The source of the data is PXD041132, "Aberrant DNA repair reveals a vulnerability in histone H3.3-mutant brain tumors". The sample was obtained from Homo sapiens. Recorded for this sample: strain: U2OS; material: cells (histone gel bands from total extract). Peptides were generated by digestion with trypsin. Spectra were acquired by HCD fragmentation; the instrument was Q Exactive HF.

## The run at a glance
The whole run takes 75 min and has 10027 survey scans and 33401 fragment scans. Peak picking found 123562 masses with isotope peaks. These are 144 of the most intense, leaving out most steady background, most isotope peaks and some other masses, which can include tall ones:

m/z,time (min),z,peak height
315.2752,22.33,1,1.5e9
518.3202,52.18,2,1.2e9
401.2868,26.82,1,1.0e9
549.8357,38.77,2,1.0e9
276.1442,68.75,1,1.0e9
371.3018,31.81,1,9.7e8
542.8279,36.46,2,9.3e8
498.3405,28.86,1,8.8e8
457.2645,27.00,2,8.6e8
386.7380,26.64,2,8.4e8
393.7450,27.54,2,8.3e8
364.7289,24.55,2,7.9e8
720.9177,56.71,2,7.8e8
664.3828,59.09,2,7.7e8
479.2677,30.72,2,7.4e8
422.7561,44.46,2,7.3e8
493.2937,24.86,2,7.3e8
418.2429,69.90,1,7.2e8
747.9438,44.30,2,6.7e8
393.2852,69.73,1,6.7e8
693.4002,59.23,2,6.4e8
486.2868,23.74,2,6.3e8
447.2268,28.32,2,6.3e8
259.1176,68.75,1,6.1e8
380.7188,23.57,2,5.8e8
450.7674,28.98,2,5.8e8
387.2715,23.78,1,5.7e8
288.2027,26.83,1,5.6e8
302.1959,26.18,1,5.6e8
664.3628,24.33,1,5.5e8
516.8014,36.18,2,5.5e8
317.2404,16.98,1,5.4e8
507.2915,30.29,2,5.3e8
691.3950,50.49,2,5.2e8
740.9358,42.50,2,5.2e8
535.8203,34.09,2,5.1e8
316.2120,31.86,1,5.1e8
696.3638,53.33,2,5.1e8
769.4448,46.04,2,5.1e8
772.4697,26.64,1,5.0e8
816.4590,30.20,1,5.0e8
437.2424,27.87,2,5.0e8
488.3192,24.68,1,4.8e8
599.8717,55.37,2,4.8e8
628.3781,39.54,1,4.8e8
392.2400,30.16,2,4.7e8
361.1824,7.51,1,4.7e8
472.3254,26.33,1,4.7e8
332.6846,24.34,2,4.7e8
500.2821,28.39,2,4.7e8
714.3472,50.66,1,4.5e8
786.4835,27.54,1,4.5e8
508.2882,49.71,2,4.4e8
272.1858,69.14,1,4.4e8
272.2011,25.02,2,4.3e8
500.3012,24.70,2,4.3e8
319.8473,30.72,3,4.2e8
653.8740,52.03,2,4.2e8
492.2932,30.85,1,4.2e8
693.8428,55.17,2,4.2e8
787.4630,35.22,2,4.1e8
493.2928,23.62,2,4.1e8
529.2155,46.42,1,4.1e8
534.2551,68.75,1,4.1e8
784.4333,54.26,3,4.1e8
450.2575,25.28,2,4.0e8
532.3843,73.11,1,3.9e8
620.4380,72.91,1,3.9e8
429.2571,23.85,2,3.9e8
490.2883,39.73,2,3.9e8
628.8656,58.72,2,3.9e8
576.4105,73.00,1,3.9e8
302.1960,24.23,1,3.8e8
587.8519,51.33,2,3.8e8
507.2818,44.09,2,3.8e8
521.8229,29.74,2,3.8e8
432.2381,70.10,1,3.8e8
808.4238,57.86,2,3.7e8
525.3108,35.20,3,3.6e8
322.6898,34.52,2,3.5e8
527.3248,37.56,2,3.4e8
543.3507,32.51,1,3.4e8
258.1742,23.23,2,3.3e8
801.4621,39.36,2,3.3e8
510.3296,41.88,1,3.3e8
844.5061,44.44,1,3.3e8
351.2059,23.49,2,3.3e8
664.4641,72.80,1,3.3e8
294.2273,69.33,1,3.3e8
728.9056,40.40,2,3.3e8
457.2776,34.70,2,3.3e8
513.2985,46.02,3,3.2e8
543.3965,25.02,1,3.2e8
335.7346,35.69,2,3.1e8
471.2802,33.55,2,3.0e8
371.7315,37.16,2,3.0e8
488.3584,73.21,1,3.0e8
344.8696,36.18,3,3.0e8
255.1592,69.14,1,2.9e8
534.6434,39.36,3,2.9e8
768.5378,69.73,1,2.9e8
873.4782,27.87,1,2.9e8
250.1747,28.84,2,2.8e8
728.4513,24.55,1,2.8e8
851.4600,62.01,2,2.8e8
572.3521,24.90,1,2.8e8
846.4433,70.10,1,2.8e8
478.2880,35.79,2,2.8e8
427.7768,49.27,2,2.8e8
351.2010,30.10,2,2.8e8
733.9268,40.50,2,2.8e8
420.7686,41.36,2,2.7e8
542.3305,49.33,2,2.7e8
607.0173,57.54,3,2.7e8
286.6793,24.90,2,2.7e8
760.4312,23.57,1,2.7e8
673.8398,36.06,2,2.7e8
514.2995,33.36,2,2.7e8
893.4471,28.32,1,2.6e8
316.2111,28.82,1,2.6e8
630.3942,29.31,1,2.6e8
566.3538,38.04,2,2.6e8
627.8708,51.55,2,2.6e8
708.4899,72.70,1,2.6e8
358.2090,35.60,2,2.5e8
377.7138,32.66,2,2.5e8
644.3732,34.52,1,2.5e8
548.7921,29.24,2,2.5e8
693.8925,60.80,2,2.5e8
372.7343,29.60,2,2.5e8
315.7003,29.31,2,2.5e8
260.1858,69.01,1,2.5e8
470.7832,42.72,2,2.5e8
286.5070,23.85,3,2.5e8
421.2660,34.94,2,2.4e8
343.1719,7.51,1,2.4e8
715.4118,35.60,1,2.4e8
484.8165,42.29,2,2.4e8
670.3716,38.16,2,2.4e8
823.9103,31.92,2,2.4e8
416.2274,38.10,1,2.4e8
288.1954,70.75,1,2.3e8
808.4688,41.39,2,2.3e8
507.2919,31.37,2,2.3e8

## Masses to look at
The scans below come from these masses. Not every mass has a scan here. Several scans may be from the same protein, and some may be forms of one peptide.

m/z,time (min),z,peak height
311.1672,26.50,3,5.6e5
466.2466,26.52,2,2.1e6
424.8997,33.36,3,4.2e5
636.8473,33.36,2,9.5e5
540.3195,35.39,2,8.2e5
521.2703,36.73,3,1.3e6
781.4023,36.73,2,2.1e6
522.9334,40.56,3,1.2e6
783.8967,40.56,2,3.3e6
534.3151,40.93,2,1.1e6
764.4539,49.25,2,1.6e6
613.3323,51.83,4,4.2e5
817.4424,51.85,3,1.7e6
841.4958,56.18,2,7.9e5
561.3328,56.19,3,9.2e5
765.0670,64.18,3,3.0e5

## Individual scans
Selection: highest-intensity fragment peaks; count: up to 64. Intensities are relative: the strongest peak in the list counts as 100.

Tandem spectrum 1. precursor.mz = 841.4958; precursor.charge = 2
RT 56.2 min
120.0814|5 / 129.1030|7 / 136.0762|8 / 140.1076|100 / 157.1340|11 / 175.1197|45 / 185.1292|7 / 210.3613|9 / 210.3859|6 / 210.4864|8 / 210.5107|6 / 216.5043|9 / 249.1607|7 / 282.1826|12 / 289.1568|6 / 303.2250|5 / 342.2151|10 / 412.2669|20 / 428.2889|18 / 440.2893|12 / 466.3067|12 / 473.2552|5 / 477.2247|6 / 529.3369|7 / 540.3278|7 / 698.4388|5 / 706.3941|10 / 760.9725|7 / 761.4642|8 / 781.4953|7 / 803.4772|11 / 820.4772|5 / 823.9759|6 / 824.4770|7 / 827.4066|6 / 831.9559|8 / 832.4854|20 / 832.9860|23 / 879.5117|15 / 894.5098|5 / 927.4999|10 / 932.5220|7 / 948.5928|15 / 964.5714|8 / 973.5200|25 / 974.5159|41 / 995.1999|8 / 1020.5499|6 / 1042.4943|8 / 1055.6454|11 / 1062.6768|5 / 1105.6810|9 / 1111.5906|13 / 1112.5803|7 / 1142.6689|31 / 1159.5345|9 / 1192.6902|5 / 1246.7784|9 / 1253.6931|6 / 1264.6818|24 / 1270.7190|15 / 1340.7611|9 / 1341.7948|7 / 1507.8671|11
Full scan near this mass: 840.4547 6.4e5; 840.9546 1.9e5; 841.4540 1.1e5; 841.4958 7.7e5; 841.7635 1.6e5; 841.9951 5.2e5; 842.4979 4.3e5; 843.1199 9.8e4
Peak assignments:
175.1197 y1 +R
803.4772 y6
932.5220 y7 +E
1142.6689 y9 +PI
1270.7190 y10 +Q
185.1292 b2 +LA
412.2669 b4 +AR
540.3278 b5 +Q
879.5117 b8 +PIE
1105.6810 b10 +LL
1192.6902 b11 +S
1507.8671 b13 +MK(prop)
342.2151 y2-NH3
473.2552 y3-NH3
1253.6931 y10-NH3
157.1340 a2
832.4854 parent-H2O^2
832.9860 parent-NH3^2
Candidate: LAARQPIELLSMK(prop)R - highly likely, 90%

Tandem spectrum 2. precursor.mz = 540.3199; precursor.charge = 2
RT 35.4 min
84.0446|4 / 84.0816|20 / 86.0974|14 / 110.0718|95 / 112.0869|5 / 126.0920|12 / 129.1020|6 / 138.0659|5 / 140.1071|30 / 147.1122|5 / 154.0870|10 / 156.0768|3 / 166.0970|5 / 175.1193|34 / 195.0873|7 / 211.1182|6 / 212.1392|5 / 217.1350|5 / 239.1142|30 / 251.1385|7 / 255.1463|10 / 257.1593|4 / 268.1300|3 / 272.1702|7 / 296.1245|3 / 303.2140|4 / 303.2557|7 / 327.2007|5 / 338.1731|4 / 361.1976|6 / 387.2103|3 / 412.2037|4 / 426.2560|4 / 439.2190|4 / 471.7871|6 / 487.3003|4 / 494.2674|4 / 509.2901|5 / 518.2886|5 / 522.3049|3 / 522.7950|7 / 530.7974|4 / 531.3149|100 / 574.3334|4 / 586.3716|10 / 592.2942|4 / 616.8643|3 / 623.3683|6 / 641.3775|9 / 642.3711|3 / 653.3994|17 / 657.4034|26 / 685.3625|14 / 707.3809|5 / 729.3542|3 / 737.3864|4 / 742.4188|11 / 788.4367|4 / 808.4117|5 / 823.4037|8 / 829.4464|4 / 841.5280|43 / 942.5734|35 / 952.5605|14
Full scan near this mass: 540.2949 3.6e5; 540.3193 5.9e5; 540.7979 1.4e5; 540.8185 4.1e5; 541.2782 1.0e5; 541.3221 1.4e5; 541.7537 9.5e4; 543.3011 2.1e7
Peak assignments:
175.1193 y1 +R
487.3003 y4 +NVV
586.3716 y5 +V
657.4034 y6 +A
841.5280 y7 +K(prop)
942.5734 y8 +T
471.7871 y8^2
239.1142 b2 +HT
494.2674 b4 +K(prop)A
707.3809 b6 +VN
257.1593 y2-NH3
788.4367 b7-H2O
211.1182 a2
531.3149 parent-H2O^2
110.0718 H immonium
112.0869 R-NH3 immonium
Candidate: HTK(prop)AVNVVR - highly likely, 90%

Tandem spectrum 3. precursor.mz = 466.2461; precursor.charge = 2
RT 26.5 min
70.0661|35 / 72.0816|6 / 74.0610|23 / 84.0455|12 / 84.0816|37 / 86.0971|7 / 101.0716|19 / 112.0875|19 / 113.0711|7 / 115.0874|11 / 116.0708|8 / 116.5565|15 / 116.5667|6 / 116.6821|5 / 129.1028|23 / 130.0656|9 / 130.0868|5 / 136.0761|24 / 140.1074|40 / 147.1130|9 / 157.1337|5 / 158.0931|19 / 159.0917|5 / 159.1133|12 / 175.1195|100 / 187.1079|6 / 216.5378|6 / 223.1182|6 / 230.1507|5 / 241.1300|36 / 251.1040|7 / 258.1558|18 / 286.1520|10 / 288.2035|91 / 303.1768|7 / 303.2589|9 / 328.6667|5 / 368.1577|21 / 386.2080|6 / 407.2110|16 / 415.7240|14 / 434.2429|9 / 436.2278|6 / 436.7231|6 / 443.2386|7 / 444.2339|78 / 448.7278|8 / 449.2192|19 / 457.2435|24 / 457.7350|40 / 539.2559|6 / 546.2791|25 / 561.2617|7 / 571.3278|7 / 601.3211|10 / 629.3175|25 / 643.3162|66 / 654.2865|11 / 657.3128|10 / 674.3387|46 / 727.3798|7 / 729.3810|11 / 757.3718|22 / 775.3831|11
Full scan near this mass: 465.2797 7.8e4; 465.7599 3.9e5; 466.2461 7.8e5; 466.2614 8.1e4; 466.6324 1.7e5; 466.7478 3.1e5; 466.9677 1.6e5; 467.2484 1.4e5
Peak assignments:
175.1195 y1 +R
303.1768 y2 +Q
546.2791 y4 +GW
674.3387 y5 +Q
415.7240 y6^2 +R
258.1558 b2 +TR
443.2386 b4 +QG
629.3175 b5 +W
757.3718 b6 +Q
158.0931 y1-NH3
286.1520 y2-NH3
657.3128 y5-NH3
407.2110 y6-NH3^2
241.1300 b2-NH3
74.0610 a1
601.3211 a5
729.3810 a6
457.2435 parent-H2O^2
457.7350 parent-NH3^2
84.0455 Q-NH3 immonium
101.0716 Q immonium
112.0875 R-NH3 immonium
159.0917 W immonium
Candidate: TRQGWQR - almost certain, 99%

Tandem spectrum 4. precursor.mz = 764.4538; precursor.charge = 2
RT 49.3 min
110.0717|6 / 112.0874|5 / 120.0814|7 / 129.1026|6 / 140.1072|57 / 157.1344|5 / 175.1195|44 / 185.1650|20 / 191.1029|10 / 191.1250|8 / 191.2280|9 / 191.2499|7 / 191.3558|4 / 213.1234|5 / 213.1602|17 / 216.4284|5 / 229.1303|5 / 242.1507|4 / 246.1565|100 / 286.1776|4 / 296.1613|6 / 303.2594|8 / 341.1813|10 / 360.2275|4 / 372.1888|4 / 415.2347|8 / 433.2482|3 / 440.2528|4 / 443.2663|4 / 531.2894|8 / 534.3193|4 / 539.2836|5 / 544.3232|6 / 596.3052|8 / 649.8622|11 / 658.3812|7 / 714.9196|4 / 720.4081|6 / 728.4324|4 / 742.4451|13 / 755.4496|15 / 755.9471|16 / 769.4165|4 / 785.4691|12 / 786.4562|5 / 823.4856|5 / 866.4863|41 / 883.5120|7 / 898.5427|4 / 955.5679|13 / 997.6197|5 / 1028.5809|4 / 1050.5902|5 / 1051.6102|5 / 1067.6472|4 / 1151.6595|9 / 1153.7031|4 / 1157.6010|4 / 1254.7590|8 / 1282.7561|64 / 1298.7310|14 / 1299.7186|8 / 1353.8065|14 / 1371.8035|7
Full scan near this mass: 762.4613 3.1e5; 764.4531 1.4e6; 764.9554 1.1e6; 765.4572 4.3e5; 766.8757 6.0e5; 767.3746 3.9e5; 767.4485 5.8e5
Peak assignments:
175.1195 y1 +R
246.1565 y2 +A
531.2894 y5 +GVE
786.4562 y7 +VR
883.5120 y8 +P
1067.6472 y9 +K(prop)
534.3193 y9^2
658.3812 y11^2 +FT
714.9196 y12^2 +I
213.1602 b2 +VI
360.2275 b3 +F
742.4451 b6 +TK(prop)P
997.6197 b8 +VR
1153.7031 b10 +GV
1282.7561 b11 +E
1353.8065 b12 +A
229.1303 y2-NH3
866.4863 y8-NH3
433.2482 y8-H2O^2
1151.6595 y10-NH3
1298.7310 y11-NH3
649.8622 y11-NH3^2
443.2663 b4-H2O
185.1650 a2
1254.7590 a11
755.4496 parent-H2O^2
755.9471 parent-NH3^2
286.1776 TK(prop) internal
112.0874 R-NH3 immonium
120.0814 F immonium
Candidate: VIFTK(prop)PVRGVEAR - highly likely, 90%

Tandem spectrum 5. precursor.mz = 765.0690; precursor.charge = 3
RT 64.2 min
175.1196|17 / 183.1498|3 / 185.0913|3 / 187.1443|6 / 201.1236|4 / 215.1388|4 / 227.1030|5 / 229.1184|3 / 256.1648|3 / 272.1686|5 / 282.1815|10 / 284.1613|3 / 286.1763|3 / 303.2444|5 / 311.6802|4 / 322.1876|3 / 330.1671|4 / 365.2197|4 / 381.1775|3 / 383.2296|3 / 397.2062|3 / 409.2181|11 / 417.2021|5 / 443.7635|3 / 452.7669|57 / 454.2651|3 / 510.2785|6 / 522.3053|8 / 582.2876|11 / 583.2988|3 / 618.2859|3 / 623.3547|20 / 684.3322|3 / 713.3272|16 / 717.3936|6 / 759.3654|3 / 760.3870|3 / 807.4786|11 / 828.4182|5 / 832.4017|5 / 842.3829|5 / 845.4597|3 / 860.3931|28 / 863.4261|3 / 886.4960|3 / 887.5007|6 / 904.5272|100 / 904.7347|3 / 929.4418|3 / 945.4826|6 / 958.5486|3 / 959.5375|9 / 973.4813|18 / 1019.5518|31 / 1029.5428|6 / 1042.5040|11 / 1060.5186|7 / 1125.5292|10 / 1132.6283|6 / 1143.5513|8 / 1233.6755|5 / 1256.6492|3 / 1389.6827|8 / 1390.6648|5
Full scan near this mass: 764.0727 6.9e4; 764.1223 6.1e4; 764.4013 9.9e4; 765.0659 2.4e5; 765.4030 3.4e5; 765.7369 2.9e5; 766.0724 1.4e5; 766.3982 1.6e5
Peak assignments:
175.1196 y1 +R
322.1876 y2 +F
409.2181 y3 +S
522.3053 y4 +I
623.3547 y5 +T
807.4786 y6 +K(prop)
904.5272 y7 +P
452.7669 y7^2
1019.5518 y8 +D
510.2785 y8^2
1132.6283 y9 +L
1233.6755 y10 +T
717.3936 y12^2 +LS
582.2876 b5
713.3272 b6 +M
860.3931 b7 +F
973.4813 b8 +L
1060.5186 b9 +S
1389.6827 b12 +TLD
887.5007 y7-NH3
443.7635 y7-H2O^2
185.0913 b2-H2O
842.3829 b7-H2O
1042.5040 b9-H2O
1143.5513 b10-H2O
1256.6492 b11-H2O
832.4017 a7
945.4826 a8
187.1443 TI-CO internal
201.1236 LS internal
215.1388 TI internal
229.1184 LD internal
282.1815 PK(prop) internal
286.1763 K(prop)T internal
330.1671 TLD internal
365.2197 PK(prop)T-H2O internal
383.2296 PK(prop)T internal
397.2062 DPK(prop) internal
Candidate: TTIHEMFLSTLDPK(prop)TISFR - highly likely, 90%

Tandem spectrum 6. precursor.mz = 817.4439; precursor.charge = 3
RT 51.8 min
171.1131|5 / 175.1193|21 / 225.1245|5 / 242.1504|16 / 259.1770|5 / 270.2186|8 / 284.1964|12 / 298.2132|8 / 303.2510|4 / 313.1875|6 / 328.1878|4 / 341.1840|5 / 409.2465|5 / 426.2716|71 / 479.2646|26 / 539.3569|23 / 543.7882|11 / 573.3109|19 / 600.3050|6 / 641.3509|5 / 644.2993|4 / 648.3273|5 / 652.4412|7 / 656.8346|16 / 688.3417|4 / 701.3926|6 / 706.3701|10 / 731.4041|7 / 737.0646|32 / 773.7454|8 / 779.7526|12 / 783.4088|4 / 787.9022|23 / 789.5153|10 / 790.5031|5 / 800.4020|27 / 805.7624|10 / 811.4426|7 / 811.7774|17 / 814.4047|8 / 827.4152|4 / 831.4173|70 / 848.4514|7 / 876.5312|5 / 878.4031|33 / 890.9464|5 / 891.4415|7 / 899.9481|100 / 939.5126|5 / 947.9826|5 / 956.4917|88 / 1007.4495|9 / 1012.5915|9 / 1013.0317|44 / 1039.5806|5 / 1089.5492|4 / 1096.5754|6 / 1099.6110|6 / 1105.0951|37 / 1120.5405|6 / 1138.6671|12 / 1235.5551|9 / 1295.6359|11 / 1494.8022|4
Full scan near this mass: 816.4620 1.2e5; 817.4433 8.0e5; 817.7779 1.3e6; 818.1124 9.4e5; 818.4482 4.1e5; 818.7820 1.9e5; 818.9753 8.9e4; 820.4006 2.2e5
Peak assignments:
175.1193 y1 +R
573.3109 y5
688.3417 y6 +D
479.2646 y8^2 +IR
543.7882 y9^2 +E
656.8346 y11^2 +PE
706.3701 y12^2 +V
787.9022 y13^2 +Y
831.4173 y14^2 +S
899.9481 y15^2 +H
956.4917 y16^2 +L
1013.0317 y17^2 +I
1105.0951 y18^2 +K(prop)
737.0646 y18^3
779.7526 y19^3 +Q
242.1504 b2 +LQ
426.2716 b3 +K(prop)
539.3569 b4 +I
652.4412 b5 +L
876.5312 b7 +HS
1138.6671 b9 +YV
939.5126 b15^2
827.4152 y7-NH3
1295.6359 y11-NH3
648.3273 y11-NH3^2
890.9464 y15-H2O^2
891.4415 y15-NH3^2
947.9826 y16-NH3^2
1096.5754 y18-NH3^2
225.1245 b2-NH3
409.2465 b3-NH3
811.4426 parent-H2O^3
811.7774 parent-NH3^3
270.2186 K(prop)I-CO internal
298.2132 K(prop)I internal
313.1875 QK(prop) internal
Candidate: LQK(prop)ILHSYVPEEIRDGNQVR - highly likely, 90%

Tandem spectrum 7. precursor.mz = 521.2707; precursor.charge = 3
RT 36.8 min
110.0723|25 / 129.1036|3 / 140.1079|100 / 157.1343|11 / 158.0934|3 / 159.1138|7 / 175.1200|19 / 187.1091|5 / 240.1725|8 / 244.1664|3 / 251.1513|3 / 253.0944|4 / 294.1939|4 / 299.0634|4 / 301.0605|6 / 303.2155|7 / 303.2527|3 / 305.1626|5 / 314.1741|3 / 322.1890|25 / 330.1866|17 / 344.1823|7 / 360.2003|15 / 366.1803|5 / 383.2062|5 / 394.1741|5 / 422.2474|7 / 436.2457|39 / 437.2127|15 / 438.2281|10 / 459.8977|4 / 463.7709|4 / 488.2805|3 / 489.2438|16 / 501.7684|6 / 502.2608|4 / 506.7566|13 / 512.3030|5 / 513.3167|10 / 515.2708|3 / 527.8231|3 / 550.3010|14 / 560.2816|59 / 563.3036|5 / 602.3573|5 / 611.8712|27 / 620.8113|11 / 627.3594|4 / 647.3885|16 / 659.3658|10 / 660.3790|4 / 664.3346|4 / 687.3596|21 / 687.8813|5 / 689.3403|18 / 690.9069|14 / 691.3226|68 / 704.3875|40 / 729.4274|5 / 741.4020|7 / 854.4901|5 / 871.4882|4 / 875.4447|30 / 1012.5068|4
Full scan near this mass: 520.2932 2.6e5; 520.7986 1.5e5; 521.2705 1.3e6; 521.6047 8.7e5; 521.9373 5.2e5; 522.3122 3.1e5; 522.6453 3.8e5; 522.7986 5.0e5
Peak assignments:
175.1200 y1 +R
360.2003 y3 +AN
489.2438 y4 +E
560.2816 y5 +A
691.3226 y6 +M
875.4447 y7 +K(prop)
438.2281 y7^2
1012.5068 y8 +H
506.7566 y8^2
563.3036 y9^2 +L
620.8113 y10^2 +D
689.3403 y11^2 +H
459.8977 y11^3
322.1890 b2 +K(prop)H
437.2127 b3 +D
550.3010 b4 +L
687.3596 b5 +H
344.1823 b5^2
871.4882 b6 +K(prop)
436.2457 b6^2
501.7684 b7^2 +M
158.0934 y1-NH3
305.1626 b2-NH3
157.1343 a1
294.1939 a2
659.3658 a5
515.2708 parent-H2O^3
251.1513 LH internal
253.0944 HD internal
366.1803 HDL internal
110.0723 H immonium
Candidate: K(prop)HDLHK(prop)MAEANR - highly likely, 85%; else none of these - less likely, 15%

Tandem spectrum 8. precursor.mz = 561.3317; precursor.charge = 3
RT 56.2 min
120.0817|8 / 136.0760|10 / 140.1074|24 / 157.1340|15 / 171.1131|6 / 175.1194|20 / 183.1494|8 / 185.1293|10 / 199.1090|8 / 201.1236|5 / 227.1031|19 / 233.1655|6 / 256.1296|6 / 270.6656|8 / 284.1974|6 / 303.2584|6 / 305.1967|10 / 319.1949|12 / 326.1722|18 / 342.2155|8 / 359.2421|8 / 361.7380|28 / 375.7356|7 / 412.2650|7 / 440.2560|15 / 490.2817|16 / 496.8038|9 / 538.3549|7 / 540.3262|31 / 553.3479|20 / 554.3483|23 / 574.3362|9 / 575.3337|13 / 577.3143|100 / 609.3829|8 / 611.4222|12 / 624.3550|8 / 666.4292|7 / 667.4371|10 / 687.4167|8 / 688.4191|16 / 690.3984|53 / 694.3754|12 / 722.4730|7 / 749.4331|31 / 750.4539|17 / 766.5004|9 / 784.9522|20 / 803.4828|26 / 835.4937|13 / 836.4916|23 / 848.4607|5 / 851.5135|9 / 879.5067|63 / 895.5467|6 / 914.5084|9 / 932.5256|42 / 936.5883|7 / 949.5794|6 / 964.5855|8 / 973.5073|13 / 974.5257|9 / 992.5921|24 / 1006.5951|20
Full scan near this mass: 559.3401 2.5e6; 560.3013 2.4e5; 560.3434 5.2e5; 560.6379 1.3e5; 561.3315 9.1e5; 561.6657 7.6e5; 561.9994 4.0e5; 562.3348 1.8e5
The same neutral mass as scan 1, in a different charge state and at about the same time. The peaks in common include that scan's b2, b4, b5, b8, y1, y6 and y7.
Peak assignments:
175.1194 y1 +R
359.2421 y2 +K(prop)
490.2817 y3 +M
577.3143 y4 +S
690.3984 y5 +L
803.4828 y6 +L
932.5256 y7 +E
749.4331 y12^2
784.9522 y13^2 +A
185.1293 b2 +LA
412.2650 b4 +AR
540.3262 b5 +Q
270.6656 b5^2
319.1949 b6^2 +P
375.7356 b7^2 +I
879.5067 b8 +E
440.2560 b8^2
992.5921 b9 +L
496.8038 b9^2
342.2155 y2-NH3
914.5084 y7-H2O
157.1340 a2
851.5135 a8
201.1236 LS internal
Candidate: LAARQPIELLSMK(prop)R - highly likely, 90%

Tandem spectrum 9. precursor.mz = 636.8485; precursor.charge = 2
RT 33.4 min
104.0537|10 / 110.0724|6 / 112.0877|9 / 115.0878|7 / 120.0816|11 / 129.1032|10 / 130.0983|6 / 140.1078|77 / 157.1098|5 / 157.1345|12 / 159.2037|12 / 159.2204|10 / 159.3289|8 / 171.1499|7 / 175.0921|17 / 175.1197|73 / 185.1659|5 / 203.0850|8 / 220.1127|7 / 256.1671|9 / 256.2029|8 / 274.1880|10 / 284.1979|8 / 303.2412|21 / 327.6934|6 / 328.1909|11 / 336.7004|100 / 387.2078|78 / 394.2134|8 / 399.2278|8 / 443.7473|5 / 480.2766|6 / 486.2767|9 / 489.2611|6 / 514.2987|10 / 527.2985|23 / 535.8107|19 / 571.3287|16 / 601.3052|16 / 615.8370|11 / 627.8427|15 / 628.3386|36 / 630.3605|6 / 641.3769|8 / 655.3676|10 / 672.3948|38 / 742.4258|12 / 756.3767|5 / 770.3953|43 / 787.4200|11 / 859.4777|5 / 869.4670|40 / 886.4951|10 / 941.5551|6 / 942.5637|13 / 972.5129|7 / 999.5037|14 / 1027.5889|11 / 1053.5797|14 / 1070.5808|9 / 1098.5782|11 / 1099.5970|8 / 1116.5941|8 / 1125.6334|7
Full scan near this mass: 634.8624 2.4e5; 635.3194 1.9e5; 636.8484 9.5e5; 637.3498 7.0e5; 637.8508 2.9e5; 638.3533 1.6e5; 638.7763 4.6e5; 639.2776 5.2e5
Peak assignments:
175.1197 y1 +R
274.1880 y2 +V
672.3948 y5 +QNR
336.7004 y5^2
787.4200 y6 +D
394.2134 y6^2
886.4951 y7 +V
443.7473 y7^2
535.8107 y8^2 +K(prop)
571.3287 y9^2 +A
203.0850 b2 +MA
387.2078 b3 +K(prop)
486.2767 b4 +V
601.3052 b5 +D
999.5037 b8 +QNR
1098.5782 b9 +V
157.1098 y1-H2O
655.3676 y5-NH3
328.1909 y5-NH3^2
770.3953 y6-NH3
869.4670 y7-NH3
1053.5797 y8-NH3
175.0921 a2
1070.5808 a9
627.8427 parent-H2O^2
628.3386 parent-NH3^2
256.1671 AK(prop) internal
256.2029 K(prop)V-CO internal
284.1979 K(prop)V internal
399.2278 K(prop)VD internal
104.0537 M immonium
112.0877 R-NH3 immonium
Candidate: MAK(prop)VDQNRVR - highly likely, 90%

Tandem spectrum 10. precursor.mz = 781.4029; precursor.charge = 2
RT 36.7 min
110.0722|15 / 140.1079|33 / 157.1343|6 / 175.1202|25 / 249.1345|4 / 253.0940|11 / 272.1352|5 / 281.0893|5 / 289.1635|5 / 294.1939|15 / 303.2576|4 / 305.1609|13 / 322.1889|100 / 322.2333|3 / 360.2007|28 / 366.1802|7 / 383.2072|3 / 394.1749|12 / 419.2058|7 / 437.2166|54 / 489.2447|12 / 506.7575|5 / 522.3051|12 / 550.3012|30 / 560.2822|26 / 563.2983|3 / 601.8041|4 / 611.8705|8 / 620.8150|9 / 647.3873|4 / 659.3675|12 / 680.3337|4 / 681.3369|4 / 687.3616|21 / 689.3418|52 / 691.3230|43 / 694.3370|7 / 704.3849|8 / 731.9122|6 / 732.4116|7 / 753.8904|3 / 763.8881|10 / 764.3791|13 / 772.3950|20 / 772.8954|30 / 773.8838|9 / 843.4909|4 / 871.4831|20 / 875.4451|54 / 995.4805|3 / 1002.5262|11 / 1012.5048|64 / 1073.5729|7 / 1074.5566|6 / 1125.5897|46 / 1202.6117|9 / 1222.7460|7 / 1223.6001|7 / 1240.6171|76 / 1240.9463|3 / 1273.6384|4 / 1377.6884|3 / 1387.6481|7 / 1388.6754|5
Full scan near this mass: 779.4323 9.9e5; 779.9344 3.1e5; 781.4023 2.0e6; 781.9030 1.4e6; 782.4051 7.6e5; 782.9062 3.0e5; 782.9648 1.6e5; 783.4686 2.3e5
Same neutral mass as scan 7, at another charge and at about the same time. Shared peaks include that scan's y5, y6, y7, y8, y8^2, y9^2, y10^2 and y11^2.
Peak assignments:
175.1202 y1 +R
289.1635 y2 +N
360.2007 y3 +A
489.2447 y4 +E
560.2822 y5 +A
691.3230 y6 +M
875.4451 y7 +K(prop)
1012.5048 y8 +H
506.7575 y8^2
1125.5897 y9 +L
563.2983 y9^2
1240.6171 y10 +D
620.8150 y10^2
1377.6884 y11 +H
689.3418 y11^2
322.1889 b2 +K(prop)H
437.2166 b3 +D
550.3012 b4 +L
687.3616 b5 +H
871.4831 b6 +K(prop)
1002.5262 b7 +M
1202.6117 b9 +AE
601.8041 b9^2
1273.6384 b10 +A
272.1352 y2-NH3
995.4805 y8-NH3
1223.6001 y10-NH3
680.3337 y11-H2O^2
305.1609 b2-NH3
419.2058 b3-H2O
157.1343 a1
294.1939 a2
522.3051 a4
659.3675 a5
843.4909 a6
772.3950 parent-H2O^2
772.8954 parent-NH3^2
253.0940 HD internal
366.1802 HDL internal
110.0722 H immonium
Candidate: K(prop)HDLHK(prop)MAEANR - highly likely, 90%

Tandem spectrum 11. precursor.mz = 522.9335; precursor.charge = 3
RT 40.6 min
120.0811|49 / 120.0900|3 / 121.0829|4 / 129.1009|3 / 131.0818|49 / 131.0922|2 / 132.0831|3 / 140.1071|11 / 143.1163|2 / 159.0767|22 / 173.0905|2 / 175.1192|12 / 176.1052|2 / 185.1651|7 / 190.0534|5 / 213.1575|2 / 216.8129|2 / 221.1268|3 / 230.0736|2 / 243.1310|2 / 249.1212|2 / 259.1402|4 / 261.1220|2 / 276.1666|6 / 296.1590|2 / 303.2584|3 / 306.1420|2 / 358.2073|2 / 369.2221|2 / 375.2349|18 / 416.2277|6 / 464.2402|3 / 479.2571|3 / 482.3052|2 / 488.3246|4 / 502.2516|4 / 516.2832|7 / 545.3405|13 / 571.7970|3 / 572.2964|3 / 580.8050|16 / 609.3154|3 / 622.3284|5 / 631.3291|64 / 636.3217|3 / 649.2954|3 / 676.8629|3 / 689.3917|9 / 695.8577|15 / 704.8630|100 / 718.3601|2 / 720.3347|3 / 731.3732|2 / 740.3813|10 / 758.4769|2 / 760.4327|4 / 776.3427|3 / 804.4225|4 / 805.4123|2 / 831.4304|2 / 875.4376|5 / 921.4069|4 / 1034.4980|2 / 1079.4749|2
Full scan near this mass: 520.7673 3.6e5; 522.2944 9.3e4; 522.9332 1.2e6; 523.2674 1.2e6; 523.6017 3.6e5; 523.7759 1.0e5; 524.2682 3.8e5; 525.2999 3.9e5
Peak assignments:
175.1192 y1 +R
276.1666 y2 +T
375.2349 y3 +V
488.3246 y4 +L
545.3405 y5 +G
689.3917 y7 +GS
760.4327 y8 +A
516.2832 y10^2 +RD
580.8050 y11^2 +E
631.3291 y12^2 +T
704.8630 y13^2 +F
740.3813 y14^2 +A
159.0767 b2 +SA
306.1420 b3 +F
1079.4749 b11
259.1402 y2-NH3
358.2073 y3-NH3
571.7970 y11-H2O^2
572.2964 y11-NH3^2
622.3284 y12-H2O^2
695.8577 y13-H2O^2
731.3732 y14-H2O^2
131.0818 a2
221.1268 FT-CO internal
249.1212 FT internal
120.0811 F immonium
121.0829 F immonium iso1
132.0831 a2 iso1
Candidate: SAFTERDAGSGLVTR - almost certain, 99%

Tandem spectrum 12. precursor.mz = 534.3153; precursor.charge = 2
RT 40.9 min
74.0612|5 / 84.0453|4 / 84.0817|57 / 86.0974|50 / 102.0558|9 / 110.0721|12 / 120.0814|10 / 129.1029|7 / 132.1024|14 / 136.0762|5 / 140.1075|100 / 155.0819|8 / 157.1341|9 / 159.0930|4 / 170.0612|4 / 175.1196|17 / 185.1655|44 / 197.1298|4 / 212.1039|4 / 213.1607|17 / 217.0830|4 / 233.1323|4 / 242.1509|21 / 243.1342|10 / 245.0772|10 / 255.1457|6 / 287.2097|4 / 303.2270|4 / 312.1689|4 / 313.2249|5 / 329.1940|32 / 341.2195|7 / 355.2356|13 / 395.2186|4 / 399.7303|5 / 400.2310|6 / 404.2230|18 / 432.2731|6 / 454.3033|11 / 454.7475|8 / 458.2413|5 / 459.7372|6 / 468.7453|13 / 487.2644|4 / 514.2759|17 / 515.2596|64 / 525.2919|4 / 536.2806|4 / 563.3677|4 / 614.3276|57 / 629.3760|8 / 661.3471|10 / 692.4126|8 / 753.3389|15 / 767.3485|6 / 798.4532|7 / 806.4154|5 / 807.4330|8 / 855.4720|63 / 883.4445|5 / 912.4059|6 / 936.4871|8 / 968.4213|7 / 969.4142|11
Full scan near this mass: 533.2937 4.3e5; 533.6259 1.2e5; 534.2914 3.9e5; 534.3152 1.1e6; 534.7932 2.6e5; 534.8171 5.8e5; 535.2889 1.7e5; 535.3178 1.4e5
Peak assignments:
175.1196 y1 +R
329.1940 y3 +PG
458.2413 y4 +E
515.2596 y5 +G
614.3276 y6 +V
798.4532 y7 +K(prop)
399.7303 y7^2
855.4720 y8 +G
213.1607 b2 +VL
454.3033 b4 +GK(prop)
312.1689 y3-NH3
185.1655 a2
155.0819 PG internal
242.1509 GK(prop) internal
341.2195 GK(prop)V internal
355.2356 LGK(prop) internal
84.0453 E-H2O immonium
86.0974 L/I immonium
102.0558 E immonium
Candidate: VLGK(prop)VGEPGR - highly likely, 90%

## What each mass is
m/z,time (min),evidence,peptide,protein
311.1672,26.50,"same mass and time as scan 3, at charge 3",TRQGWQR,AHSA1
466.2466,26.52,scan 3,TRQGWQR,AHSA1
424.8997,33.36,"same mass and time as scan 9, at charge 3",MAK(prop)VDQNRVR,NUP155
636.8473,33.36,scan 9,MAK(prop)VDQNRVR,NUP155
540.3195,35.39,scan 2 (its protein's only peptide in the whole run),HTK(prop)AVNVVR,CHAF1B (rests on one peptide)
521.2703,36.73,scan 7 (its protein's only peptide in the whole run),K(prop)HDLHK(prop)MAEANR,MRPS7 (rests on one peptide)
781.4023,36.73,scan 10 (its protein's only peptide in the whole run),K(prop)HDLHK(prop)MAEANR,MRPS7 (rests on one peptide)
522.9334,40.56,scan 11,SAFTERDAGSGLVTR,ALG1
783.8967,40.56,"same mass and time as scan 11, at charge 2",SAFTERDAGSGLVTR,ALG1
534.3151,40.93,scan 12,VLGK(prop)VGEPGR,TSSC4
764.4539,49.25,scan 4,VIFTK(prop)PVRGVEAR,TSSC4
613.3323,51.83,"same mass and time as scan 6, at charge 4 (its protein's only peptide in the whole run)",LQK(prop)ILHSYVPEEIRDGNQVR,NSUN4 (rests on one peptide)
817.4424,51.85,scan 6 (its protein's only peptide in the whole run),LQK(prop)ILHSYVPEEIRDGNQVR,NSUN4 (rests on one peptide)
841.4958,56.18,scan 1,LAARQPIELLSMK(prop)R,BCAS2
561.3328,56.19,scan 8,LAARQPIELLSMK(prop)R,BCAS2
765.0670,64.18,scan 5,TTIHEMFLSTLDPK(prop)TISFR,ACOT9

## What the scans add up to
- Scans 4 and 12: 2 peptides of U5 small nuclear ribonucleoprotein TSSC4 (TSSC4, Q9Y5U2). These scans cover residues 213-225 and 231-240 of its 329 residues.